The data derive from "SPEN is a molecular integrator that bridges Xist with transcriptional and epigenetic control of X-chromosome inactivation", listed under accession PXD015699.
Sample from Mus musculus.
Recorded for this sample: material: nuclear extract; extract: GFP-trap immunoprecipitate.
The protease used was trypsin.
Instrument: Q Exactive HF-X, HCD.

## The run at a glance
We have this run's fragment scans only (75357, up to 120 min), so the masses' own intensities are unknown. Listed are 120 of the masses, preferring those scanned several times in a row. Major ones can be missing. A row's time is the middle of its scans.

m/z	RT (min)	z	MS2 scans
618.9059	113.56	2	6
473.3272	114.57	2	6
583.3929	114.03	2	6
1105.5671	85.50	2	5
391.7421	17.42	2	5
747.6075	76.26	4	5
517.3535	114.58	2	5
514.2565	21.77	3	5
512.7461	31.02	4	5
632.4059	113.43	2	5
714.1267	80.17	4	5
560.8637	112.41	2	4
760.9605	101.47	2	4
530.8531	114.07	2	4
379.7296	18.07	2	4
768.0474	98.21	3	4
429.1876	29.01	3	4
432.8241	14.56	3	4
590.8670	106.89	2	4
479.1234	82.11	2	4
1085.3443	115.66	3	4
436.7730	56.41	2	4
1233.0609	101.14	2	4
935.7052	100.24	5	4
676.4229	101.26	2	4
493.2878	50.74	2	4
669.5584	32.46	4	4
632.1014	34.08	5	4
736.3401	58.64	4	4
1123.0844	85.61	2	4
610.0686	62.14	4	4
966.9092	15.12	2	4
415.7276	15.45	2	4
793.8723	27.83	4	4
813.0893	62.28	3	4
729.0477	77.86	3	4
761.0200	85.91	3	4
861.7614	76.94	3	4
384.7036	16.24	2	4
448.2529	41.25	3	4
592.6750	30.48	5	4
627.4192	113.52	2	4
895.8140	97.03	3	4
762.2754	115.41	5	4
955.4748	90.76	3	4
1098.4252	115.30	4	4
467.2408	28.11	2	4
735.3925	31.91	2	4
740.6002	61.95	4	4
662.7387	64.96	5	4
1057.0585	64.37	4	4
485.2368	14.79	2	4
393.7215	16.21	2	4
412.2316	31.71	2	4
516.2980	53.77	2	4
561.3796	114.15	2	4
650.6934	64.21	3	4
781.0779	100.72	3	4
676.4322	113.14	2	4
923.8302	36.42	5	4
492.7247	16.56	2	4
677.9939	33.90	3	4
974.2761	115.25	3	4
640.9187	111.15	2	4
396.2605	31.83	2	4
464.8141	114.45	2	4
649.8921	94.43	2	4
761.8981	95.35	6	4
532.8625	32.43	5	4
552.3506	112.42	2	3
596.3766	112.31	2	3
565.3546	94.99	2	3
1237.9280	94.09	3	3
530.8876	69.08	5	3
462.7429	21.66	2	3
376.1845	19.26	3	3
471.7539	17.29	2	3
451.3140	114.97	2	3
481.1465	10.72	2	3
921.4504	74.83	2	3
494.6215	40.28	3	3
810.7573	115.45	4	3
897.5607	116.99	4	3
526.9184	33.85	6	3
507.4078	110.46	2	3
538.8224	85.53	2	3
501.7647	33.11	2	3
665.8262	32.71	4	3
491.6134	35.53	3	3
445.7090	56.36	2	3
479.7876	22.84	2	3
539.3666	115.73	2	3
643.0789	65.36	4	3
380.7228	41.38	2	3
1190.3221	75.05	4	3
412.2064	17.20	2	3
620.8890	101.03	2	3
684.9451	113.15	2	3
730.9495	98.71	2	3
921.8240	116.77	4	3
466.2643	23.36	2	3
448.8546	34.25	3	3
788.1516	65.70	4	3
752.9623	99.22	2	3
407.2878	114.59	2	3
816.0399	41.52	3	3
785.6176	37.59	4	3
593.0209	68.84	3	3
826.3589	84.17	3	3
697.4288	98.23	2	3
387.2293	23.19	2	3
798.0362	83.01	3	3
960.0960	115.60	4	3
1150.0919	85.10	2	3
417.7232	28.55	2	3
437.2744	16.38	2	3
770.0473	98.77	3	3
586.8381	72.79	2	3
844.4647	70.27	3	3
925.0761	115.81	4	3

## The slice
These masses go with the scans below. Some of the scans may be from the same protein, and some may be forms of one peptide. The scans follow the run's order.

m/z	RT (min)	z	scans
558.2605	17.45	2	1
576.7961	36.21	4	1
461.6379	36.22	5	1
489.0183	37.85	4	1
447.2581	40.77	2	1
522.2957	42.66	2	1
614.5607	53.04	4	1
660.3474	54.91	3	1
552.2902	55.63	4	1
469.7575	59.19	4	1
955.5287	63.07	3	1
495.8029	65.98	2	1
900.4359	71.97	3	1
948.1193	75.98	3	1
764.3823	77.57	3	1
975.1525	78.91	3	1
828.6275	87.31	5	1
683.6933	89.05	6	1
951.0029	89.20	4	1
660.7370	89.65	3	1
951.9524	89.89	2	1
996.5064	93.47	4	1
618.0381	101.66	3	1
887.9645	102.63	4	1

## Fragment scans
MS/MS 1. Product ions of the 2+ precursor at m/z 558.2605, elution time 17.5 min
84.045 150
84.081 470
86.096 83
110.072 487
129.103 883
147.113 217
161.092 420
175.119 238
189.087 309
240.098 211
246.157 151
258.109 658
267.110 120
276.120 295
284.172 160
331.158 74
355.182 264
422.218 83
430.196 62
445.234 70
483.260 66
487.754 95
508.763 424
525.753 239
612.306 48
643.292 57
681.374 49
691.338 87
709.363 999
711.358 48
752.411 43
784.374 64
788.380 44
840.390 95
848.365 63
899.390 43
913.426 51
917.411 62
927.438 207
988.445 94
Peak labels:
84.045: E-18 immonium
84.081: K-17 immonium
110.072: H immonium
129.103: y1-18
147.113: y1
161.092: a2
189.087: b2
258.109: b3-18
276.120: b3
284.172: y2
355.182: y6^2
612.306: y5
709.363: y6
927.438: y8
Leading candidate: TSSMPEQAHK - 0.99
From: Lon protease homolog 2, peroxisomal (Lonp2, Q9DBN5)

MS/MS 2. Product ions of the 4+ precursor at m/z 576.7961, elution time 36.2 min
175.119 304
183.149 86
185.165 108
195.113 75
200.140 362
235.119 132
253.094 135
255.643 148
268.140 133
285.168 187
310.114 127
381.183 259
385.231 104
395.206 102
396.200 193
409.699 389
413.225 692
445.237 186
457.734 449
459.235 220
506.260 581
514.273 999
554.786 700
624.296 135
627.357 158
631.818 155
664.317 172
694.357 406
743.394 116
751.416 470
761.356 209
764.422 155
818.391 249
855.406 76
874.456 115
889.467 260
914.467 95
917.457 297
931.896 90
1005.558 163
Peak labels:
175.119: y1
381.183: b7^2
409.699: b8^2
459.235: b9^2
514.273: y6
627.357: y7
664.317: b6
694.357: y15^2
764.422: y8
818.391: b8
889.467: a9
917.457: b9
Leading candidate: SHREPGPGVPEGPSGVHIPAGGGR - 0.90
From: Thyroid receptor-interacting protein 6 (Trip6, Q9Z1Y4)

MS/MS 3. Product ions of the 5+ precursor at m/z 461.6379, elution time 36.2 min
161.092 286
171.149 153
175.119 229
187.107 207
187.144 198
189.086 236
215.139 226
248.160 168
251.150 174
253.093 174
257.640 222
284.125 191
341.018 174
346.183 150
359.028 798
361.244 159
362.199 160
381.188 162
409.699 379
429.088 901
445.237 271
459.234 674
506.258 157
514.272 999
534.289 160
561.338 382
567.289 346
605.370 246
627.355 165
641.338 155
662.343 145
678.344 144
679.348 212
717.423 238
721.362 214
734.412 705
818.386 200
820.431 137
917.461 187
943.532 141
The same neutral mass as scan 2, in a different charge state and at about the same time. Recurring here: scan 2's b7^2, b8, b8^2, b9, b9^2, y1, y6 and y7.
Peak labels:
175.119: y1
257.640: y6^2
284.125: int(EPG)
346.183: y4
381.188: b7^2
409.699: b8^2
459.234: b9^2
514.272: y6
627.355: y7
818.386: b8
917.461: b9
Leading candidate: SHREPGPGVPEGPSGVHIPAGGGR - 0.90
From: Thyroid receptor-interacting protein 6 (Trip6, Q9Z1Y4)

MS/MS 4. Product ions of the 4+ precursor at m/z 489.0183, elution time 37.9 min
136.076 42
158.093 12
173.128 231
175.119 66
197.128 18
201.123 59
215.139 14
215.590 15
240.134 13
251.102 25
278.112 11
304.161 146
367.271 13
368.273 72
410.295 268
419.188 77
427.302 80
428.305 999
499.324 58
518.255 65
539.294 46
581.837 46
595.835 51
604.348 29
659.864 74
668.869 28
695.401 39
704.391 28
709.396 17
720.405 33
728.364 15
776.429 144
Peak labels:
158.093: y1-17
175.119: y1
215.139: a2
304.161: y2
419.188: y3
518.255: y4
539.294: b9-18^2
595.835: b10-18^2
659.864: b11-18^2
668.869: b11^2
709.396: b12-18^2
Leading candidate: ELESQRRPVIQVVDER - 0.90
From: Kinesin-like protein KIF18B (Kif18b, Q6PFD6)

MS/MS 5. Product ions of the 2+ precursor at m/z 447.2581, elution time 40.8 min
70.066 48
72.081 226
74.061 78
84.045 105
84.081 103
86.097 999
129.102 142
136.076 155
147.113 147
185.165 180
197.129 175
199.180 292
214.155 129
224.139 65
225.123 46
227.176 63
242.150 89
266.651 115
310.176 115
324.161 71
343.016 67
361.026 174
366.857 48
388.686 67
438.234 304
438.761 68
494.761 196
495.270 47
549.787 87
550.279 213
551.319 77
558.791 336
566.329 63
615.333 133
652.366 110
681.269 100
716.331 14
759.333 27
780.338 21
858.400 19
Peak labels:
74.061: T immonium
84.045: Q-17 immonium
84.081: K-17 immonium
86.097: L/I immonium
129.102: y1-18
136.076: Y immonium
147.113: y1
214.155: a2
224.139: b2-18
225.123: b2-17
242.150: b2
310.176: y2
438.234: y4
551.319: y5
566.329: b6-18
652.366: y6
Leading candidate: QLTLGAYK - 0.99
From: YEATS domain-containing protein 4 (Yeats4, Q9CR11)

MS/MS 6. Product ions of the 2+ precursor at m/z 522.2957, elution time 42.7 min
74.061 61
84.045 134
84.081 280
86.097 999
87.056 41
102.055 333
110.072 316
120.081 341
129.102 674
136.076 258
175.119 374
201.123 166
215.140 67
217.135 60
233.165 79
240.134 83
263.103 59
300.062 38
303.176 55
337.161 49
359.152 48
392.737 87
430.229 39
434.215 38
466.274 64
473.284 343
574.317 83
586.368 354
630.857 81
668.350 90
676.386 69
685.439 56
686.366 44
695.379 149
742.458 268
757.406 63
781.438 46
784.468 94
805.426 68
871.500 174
Peak labels:
74.061: T immonium
84.045: E-18 immonium
86.097: L/I immonium
102.055: E immonium
175.119: y1
303.176: y2
473.284: y4
586.368: y5
685.439: y6
742.458: y7
871.500: y8
Leading candidate: ATEGVLGLQR - 0.99
From: Protein phosphatase 1 regulatory subunit 12C (Ppp1r12c, Q3UMT1)

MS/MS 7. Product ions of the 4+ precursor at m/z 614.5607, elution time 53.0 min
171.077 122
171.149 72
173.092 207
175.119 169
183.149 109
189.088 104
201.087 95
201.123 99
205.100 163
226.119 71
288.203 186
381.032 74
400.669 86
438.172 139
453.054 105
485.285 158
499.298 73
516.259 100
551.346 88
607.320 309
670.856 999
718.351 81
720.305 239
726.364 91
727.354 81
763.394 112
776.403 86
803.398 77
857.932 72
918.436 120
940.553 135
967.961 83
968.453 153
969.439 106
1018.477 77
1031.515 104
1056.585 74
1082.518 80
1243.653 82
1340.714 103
Peak labels:
400.669: b9-17^2
438.172: b5
670.856: y11^2
720.305: b8
763.394: y13^2
1243.653: y10
1340.714: y11
Leading candidate: GGGHEPQGPLGQPPEEELERLTK - 0.60
From: Thyroid receptor-interacting protein 6 (Trip6, Q9Z1Y4), if the peptide is right

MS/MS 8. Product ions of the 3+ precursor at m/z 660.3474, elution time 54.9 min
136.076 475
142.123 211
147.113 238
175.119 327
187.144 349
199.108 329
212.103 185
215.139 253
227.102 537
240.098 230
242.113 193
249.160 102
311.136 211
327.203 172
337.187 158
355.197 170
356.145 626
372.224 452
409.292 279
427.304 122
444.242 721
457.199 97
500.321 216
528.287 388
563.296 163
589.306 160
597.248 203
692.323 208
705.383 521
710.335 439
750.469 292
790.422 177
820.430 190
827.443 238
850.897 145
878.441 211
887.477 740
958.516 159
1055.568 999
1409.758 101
Peak labels:
175.119: y1
187.144: a2
199.108: int(TP)
212.103: int(PN)
215.139: b2
227.102: int(PE)
242.113: int(PGS)
355.197: int(PGSL)
356.145: int(PEE)
444.242: y7^2
528.287: y9^2
563.296: y4
597.248: int(PEEPGS)
705.383: y13^2
790.422: y6
887.477: y7
958.516: y8
1055.568: y9
1409.758: y13
Leading candidate: LTPEEPGSLPAPNLEMKR - 0.90
From: Kinesin-like protein KIF18B (Kif18b, Q6PFD6)

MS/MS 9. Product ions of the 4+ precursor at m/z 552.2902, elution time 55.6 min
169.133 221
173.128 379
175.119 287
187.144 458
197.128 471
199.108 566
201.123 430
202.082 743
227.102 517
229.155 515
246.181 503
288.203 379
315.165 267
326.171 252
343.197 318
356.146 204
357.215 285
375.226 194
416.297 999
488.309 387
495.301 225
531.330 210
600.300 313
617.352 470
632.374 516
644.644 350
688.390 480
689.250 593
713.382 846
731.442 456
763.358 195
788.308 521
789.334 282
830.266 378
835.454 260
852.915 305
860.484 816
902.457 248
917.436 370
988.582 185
Peak labels:
229.155: y2-17
246.181: y2
326.171: b3-17
343.197: b3
357.215: y3-18
375.226: y3
488.309: y4
495.301: b5-18
617.352: y5
688.390: y6
835.454: y7
Leading candidate: QLTLGAYKHETEFAELEVK - 0.90
From: YEATS domain-containing protein 4 (Yeats4, Q9CR11)

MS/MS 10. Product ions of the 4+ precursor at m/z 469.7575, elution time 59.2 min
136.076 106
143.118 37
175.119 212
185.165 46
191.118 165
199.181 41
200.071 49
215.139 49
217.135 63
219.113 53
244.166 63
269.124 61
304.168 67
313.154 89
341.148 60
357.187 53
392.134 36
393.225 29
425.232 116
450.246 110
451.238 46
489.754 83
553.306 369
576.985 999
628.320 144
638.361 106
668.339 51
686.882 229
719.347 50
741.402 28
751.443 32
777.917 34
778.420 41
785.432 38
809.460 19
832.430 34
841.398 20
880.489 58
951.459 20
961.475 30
Peak labels:
175.119: y1
191.118: a2
219.113: b2
304.168: y4^2
357.187: int(AER)
425.232: y6^2
489.754: y7^2
553.306: y13^3
576.985: y14^3
638.361: y10^2
686.882: y11^2
719.347: y5-17
778.420: b13-17^2
785.432: b7
832.430: y6-17
961.475: y7-17
Leading candidate: FAERPALLELERFER - 0.99
From: Protein phosphatase 1 regulatory subunit 12C (Ppp1r12c, Q3UMT1)

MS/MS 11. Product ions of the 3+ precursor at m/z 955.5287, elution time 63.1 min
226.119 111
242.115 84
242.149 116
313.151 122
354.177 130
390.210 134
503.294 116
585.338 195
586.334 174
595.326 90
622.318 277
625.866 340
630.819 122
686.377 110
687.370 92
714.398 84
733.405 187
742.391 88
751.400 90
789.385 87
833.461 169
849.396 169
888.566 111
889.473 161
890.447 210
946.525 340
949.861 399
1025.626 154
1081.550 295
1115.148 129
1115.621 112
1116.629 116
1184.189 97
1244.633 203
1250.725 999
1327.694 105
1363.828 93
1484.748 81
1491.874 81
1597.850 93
Peak labels:
226.119: int(PQ)
242.149: b2
354.177: int(PQQ)
595.326: int(PQQIQ)
622.318: b11-17^2
625.866: y11^2
630.819: b11^2
687.370: b12^2
742.391: b13-18^2
751.400: b13^2
789.385: b7-17
888.566: y8
889.473: b8-18
890.447: b8-17
949.861: precursor-17^3
1025.626: y9
1081.550: b19-17^2
1115.148: y20^2
1250.725: y11
1363.828: y12
1484.748: b13-17
1491.874: y13
1597.850: b14-17
Leading candidate: QLEQHGLTPQQIQIPQHTTLAIITR - 0.90
From: Lon protease homolog 2, peroxisomal (Lonp2, Q9DBN5)

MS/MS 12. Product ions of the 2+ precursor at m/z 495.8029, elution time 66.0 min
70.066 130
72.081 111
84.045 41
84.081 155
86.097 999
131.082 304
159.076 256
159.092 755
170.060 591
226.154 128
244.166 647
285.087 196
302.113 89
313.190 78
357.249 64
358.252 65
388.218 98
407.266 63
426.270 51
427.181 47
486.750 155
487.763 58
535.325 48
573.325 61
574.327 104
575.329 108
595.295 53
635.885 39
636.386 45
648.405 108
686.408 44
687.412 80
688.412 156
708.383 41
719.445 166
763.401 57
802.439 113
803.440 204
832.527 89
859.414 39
Peak labels:
84.045: Q-17 immonium
84.081: K-17 immonium
86.097: L/I immonium
131.082: a2
159.076: b2
244.166: a3
313.190: int(AIQ)
407.266: y3
426.270: int(LAIQ)
535.325: y4
648.405: y5
719.445: y6
832.527: y7
Leading candidate: SALAIQLFK - 0.99
From: Microcephalin (Mcph1, Q7TT79)

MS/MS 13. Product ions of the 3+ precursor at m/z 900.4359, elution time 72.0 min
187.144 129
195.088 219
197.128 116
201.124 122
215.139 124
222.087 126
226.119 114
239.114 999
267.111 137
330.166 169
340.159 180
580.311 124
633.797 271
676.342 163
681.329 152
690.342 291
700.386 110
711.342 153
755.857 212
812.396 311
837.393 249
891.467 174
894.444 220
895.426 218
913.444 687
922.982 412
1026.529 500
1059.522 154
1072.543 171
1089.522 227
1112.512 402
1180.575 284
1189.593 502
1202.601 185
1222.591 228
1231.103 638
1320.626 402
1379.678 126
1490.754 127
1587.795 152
Peak labels:
187.144: int(LT-28)
197.128: int(LT-18)
215.139: int(LT)
239.114: b2
340.159: b3
580.311: y4
633.797: b12^2
681.329: b13-18^2
690.342: b13^2
711.342: y5
755.857: b14^2
812.396: y6
837.393: b15^2
894.444: precursor-18^3
895.426: y7-18
913.444: y7
1026.529: y8
1112.512: b10
1180.575: y20^2
1189.593: y9
1222.591: y21-17^2
1231.103: y21^2
1320.626: y10
1379.678: b13
1490.754: y12
1587.795: y13
Leading candidate: THTMLGREGEPGIMYLTTMELYR - 0.99
From: Kinesin-like protein KIF18B (Kif18b, Q6PFD6)

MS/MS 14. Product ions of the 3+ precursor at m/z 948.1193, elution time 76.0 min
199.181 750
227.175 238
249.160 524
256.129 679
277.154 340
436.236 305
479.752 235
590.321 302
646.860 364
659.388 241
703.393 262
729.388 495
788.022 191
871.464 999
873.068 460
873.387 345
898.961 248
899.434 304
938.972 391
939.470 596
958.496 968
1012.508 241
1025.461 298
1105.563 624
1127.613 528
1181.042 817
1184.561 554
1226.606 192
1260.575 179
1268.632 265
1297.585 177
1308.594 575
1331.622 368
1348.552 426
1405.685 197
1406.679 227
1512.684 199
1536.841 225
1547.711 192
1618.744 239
Peak labels:
199.181: a2
227.175: b2
256.129: int(PGT)
436.236: y7^2
479.752: y8^2
659.388: y5
871.464: y7
873.387: y14-17^2
958.496: y8
1025.461: y17^2
1105.563: y9
1181.042: y20^2
1268.632: y10
1308.594: y23^2
1512.684: y12
Leading candidate: LIPGTPDVEASSYEDYFSPDNLKER - 0.90
From: Microcephalin (Mcph1, Q7TT79)

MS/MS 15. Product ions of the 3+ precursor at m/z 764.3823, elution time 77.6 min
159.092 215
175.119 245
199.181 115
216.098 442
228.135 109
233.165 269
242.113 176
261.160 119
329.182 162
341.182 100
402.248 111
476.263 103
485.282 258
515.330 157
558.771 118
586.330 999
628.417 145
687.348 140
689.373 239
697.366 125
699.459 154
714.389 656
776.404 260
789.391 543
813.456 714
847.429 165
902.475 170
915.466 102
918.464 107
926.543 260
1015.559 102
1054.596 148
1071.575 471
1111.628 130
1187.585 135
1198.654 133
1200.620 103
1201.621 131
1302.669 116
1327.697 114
Peak labels: no assignments
Leading candidate: unassigned
Some peaks fit a peptide that may have been co-isolated: TNIEPWVCANIIR/2 at m/z 764.90, with y1 175.119, b2 216.098, b3 329.182, y4 515.330, y6 689.373, y9 1071.575, y10 1200.620

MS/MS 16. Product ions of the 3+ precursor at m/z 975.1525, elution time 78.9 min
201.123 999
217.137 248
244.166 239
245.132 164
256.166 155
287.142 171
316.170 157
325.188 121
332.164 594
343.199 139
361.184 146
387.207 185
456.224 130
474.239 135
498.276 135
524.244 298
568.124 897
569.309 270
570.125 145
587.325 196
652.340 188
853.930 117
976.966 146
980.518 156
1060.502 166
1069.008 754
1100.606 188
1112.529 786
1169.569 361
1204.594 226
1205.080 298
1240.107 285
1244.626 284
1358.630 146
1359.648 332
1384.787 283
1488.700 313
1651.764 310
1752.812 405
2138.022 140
Peak labels:
201.123: b2
217.137: int(MI-28)
245.132: int(MI)
256.166: int(IAA)
316.170: int(MIA)
332.164: b3
343.199: int(AAIS)
361.184: y3
387.207: int(MIAA)
498.276: b5-18
524.244: y4
569.309: b6-18
587.325: b6
652.340: y5
976.966: y16^2
980.518: y8
1060.502: y18-17^2
1069.008: y18^2
1112.529: y19^2
1204.594: y21^2
1240.107: y22^2
1244.626: y10
1359.648: y11
1488.700: y12
1651.764: y13
1752.812: y14
Leading candidate: TVMIAAISPSSLTYEDTYNTLKYADR - 0.99
From: Kinesin-like protein KIF18B (Kif18b, Q6PFD6)

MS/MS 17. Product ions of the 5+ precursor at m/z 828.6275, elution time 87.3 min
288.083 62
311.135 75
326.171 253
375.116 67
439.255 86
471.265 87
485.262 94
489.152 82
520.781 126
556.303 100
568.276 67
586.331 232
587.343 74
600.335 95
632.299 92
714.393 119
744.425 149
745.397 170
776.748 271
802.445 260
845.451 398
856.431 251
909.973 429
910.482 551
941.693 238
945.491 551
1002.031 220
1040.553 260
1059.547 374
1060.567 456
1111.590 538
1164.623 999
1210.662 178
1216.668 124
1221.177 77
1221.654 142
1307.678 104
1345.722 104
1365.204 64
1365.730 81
Peak labels:
288.083: int(DGD)
326.171: int(DLP)
375.116: int(SDGD)
439.255: int(DLPL)
485.262: b9^2
520.781: b10^2
556.303: b11^2
744.425: y13^2
776.748: y21^3
845.451: y15^2
856.431: b8
909.973: y16^2
910.482: y16^2 iso1
945.491: y17^2
1002.031: y18^2
1040.553: b10
1059.547: y19^2
1111.590: b11
1164.623: y21^2
1210.662: b12
1307.678: b13-17
Leading candidate: YLLSHGANIAAVNSDGDLPLDLAESDAMEGLLKAEITRR - 0.90
From: Protein phosphatase 1 regulatory subunit 12C (Ppp1r12c, Q3UMT1)

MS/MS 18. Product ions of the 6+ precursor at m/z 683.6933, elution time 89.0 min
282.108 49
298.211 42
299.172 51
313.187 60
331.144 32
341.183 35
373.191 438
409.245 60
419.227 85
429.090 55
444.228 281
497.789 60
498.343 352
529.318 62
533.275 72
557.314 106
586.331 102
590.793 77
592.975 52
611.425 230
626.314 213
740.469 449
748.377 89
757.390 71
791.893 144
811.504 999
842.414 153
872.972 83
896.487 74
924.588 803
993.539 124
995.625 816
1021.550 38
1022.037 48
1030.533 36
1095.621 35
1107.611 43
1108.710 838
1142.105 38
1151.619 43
Peak labels:
299.172: b3
419.227: y8^2
533.275: y10^2
590.793: y11^2
626.314: y12^2
748.377: y14^2
791.893: y15^2
842.414: y16^2
993.539: b19^2
1107.611: b21^2
1142.105: b22-18^2
Leading candidate: LQGLPPDRGIIRPGSLDAEIDSLTSMLADLDGGRSHAPR - 0.90
From: Thyroid receptor-interacting protein 6 (Trip6, Q9Z1Y4)
Likely also present: MQLALAEIPLLR/2 at m/z 684.41, with b3 373.191, b4 444.228, y4 498.343, b5 557.314, y5 611.425, y6 740.469, b7 757.390, y7 811.504, y8 924.588, y9 995.625, y10 1108.710

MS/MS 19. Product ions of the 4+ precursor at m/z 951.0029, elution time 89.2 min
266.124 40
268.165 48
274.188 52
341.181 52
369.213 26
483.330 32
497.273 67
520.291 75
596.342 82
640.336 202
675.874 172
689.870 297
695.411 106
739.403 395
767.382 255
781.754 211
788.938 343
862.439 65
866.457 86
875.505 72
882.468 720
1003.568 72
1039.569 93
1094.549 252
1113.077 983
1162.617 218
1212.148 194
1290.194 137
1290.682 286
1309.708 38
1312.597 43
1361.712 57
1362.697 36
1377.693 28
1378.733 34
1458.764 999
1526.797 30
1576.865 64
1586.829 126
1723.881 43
Peak labels:
266.124: int(HQ)
268.165: b3
341.181: int(PDK)
369.213: b4
497.273: int(PDKGV)
520.291: y4
596.342: int(PDKGVV)
640.336: b12^2
689.870: b13^2
739.403: b14^2
781.754: b22^3
788.938: b15^2
862.439: y15^2
875.505: y7
882.468: b8
1003.568: y8
1039.569: b20^2
1094.549: b10
1113.077: y20^2
1162.617: y21^2
1212.148: y22^2
1290.194: y24^2
1290.682: y11
1361.712: y12
1378.733: b13
1458.764: y13
1576.865: b15
1586.829: y14
1723.881: y15
Leading candidate: GPLTIREDPDKGVVVPGLSFHQPASAEQLLEMLTR - 0.99
From: Kinesin-like protein KIF18B (Kif18b, Q6PFD6)

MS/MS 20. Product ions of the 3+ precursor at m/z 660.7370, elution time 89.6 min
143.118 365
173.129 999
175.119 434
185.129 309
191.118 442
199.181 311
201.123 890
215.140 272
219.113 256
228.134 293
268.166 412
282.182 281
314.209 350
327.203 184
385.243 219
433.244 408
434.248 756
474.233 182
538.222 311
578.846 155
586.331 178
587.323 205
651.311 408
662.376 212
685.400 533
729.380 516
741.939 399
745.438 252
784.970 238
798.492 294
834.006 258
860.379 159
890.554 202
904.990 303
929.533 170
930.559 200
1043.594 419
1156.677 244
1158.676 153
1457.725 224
Peak labels:
173.129: a2
201.123: b2
314.209: b3
327.203: int(INV)
385.243: b4
578.846: y11^2
685.400: y13^2
741.939: y14^2
745.438: y7
798.492: y15^2
834.006: y16^2
890.554: y17^2
1043.594: y10
1156.677: y11
Leading candidate: SLLALINVLNALADAKGRK - 0.90
From: Kinesin-like protein KIF18B (Kif18b, Q6PFD6)

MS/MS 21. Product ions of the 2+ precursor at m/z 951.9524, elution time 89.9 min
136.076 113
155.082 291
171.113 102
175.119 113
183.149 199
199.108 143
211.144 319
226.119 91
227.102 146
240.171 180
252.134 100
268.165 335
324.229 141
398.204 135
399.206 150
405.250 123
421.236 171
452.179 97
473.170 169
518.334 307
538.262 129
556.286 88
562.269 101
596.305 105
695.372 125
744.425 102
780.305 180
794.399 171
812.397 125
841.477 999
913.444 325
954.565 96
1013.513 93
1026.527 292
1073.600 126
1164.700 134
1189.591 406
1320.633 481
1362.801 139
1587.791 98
Against scan 13, this peptide measures about 796.40 Da lighter. Recurring here: that scan's y6, y7, y8, y9, y10 and y13.
Peak labels:
136.076: Y immonium
175.119: y1
268.165: int(PGI)
399.206: int(PGIM)
452.179: b5-18
562.269: int(PGIMY)
794.399: y13^2
812.397: y6
913.444: y7
1026.527: y8
1189.591: y9
1320.633: y10
1587.791: y13
Leading candidate: EGEPGIMYLTTMELYR - 0.90
From: Kinesin-like protein KIF18B (Kif18b, Q6PFD6)

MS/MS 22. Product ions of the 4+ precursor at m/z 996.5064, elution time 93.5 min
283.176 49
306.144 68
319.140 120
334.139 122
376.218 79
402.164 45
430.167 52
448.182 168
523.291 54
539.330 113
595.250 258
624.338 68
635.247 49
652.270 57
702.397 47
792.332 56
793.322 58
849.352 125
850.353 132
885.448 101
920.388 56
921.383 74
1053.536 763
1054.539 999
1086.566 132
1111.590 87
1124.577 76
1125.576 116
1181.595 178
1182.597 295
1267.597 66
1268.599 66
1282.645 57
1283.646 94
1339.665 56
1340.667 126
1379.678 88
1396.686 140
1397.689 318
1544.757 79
Peak labels:
1086.566: y20^2
1111.590: b11
1125.576: b22^2
Leading candidate: YLLSHGANIAAVNSDGDLPLDLAESDAMEGLLKAEITR - 0.60
From: Protein phosphatase 1 regulatory subunit 12C (Ppp1r12c, Q3UMT1), if the peptide is right

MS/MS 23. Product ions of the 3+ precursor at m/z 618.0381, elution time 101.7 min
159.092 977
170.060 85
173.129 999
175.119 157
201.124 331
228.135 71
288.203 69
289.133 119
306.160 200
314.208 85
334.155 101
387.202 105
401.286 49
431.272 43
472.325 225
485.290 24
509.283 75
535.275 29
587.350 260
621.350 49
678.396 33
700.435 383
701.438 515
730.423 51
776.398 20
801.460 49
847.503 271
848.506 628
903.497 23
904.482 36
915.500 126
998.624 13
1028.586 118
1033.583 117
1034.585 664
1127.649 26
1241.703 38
Compared with scan 20, the neutral mass is about 128.10 Da lighter. Shared peaks include scan 20's b2 and b3. Moved by the same mass, divided by the ion's charge: scan 20's y10 to 915.500 (y9 here), y11 to 1028.586 (y10 here), y13^2 to 621.350 (y12^2 here).
Peak labels:
173.129: a2
175.119: y1
201.124: b2
314.208: b3
431.272: y4
621.350: y12^2
730.423: y7
801.460: y8
915.500: y9
1028.586: y10
1127.649: y11
1241.703: y12
Leading candidate: SLLALINVLNALADAKGR - 0.99
From: Kinesin-like protein KIF18B (Kif18b, Q6PFD6)
Likely also present: SIWFLDALIR/2 at m/z 617.35, with y2 288.203, b3 387.202, y3 401.286, y4 472.325, y5 587.350, y6 700.435, y7 847.503, y8 1033.583

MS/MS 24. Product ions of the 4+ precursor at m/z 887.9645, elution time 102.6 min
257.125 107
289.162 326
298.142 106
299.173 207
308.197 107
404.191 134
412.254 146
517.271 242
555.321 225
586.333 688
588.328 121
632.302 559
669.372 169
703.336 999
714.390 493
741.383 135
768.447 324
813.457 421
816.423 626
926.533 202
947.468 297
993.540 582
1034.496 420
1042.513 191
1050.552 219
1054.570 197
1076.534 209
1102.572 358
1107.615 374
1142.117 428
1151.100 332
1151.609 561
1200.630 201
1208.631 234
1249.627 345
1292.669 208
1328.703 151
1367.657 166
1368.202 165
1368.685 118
Against scan 18, this peptide measures about 548.29 Da lighter. Shared peaks include scan 18's b3, b19^2 and b21^2.
Peak labels:
289.162: y3
299.173: b3
308.197: int(LPP)
404.191: y4
412.254: b4
517.271: y5
632.302: y6
703.336: y7
816.423: y8
947.468: y9
993.540: b19^2
1034.496: y10
1107.615: b21^2
1142.117: b22-18^2
1151.100: b22^2
1151.609: b22^2 iso1
1292.669: b25-18^2
Leading candidate: LQGLPPDRGIIRPGSLDAEIDSLTSMLADLDGGR - 0.90
From: Thyroid receptor-interacting protein 6 (Trip6, Q9Z1Y4)

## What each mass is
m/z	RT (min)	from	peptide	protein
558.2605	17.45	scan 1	TSSMPEQAHK	Lonp2
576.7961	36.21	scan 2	SHREPGPGVPEGPSGVHIPAGGGR	Trip6
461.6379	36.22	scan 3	SHREPGPGVPEGPSGVHIPAGGGR	Trip6
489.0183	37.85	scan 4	ELESQRRPVIQVVDER	Kif18b
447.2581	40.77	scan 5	QLTLGAYK	Yeats4
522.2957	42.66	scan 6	ATEGVLGLQR	Ppp1r12c
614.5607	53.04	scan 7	GGGHEPQGPLGQPPEEELERLTK (uncertain)	Trip6, if the peptide is right
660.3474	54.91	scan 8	LTPEEPGSLPAPNLEMKR	Kif18b
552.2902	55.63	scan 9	QLTLGAYKHETEFAELEVK	Yeats4
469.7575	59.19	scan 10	FAERPALLELERFER	Ppp1r12c
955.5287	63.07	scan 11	QLEQHGLTPQQIQIPQHTTLAIITR	Lonp2
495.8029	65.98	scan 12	SALAIQLFK	Mcph1
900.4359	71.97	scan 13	THTMLGREGEPGIMYLTTMELYR	Kif18b
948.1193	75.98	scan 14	LIPGTPDVEASSYEDYFSPDNLKER	Mcph1
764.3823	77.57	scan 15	unlabelled	-
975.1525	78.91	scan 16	TVMIAAISPSSLTYEDTYNTLKYADR	Kif18b
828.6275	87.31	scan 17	YLLSHGANIAAVNSDGDLPLDLAESDAMEGLLKAEITRR	Ppp1r12c
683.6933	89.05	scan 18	LQGLPPDRGIIRPGSLDAEIDSLTSMLADLDGGRSHAPR	Trip6
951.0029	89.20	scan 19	GPLTIREDPDKGVVVPGLSFHQPASAEQLLEMLTR	Kif18b
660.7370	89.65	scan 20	SLLALINVLNALADAKGRK	Kif18b
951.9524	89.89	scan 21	EGEPGIMYLTTMELYR	Kif18b
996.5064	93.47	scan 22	YLLSHGANIAAVNSDGDLPLDLAESDAMEGLLKAEITR (uncertain)	Ppp1r12c, if the peptide is right
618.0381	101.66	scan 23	SLLALINVLNALADAKGR	Kif18b
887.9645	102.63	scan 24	LQGLPPDRGIIRPGSLDAEIDSLTSMLADLDGGR	Trip6

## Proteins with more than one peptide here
- Scans 1 and 11: 2 peptides of Lon protease homolog 2, peroxisomal (Lonp2, Q9DBN5). These scans cover residues 279-288 and 530-554 of its 852 residues.
- Scans 2, 3, 18 and 24: 3 peptides of Thyroid receptor-interacting protein 6 (Trip6, Q9Z1Y4). These scans cover residues 78-116 and 219-242 of its 480 residues. Scan 7 may belong here too.
- Scans 4, 8, 13, 16, 19, 20, 21 and 23: 8 peptides of Kinesin-like protein KIF18B (Kif18b, Q6PFD6). These scans cover residues 23-38, 118-140, 173-207, 282-300, 324-349 and 627-644 of its 834 residues.
- Scans 5 and 9: 2 peptides of YEATS domain-containing protein 4 (Yeats4, Q9CR11). These scans cover residues 160-178 of its 227 residues.
- Scans 6, 10 and 17: 3 peptides of Protein phosphatase 1 regulatory subunit 12C (Ppp1r12c, Q3UMT1). These scans cover residues 156-194, 442-451 and 725-739 of its 782 residues. Scan 22 may belong here too.
- Scans 12 and 14: 2 peptides of Microcephalin (Mcph1, Q7TT79). These scans cover residues 371-379 and 390-414 of its 822 residues.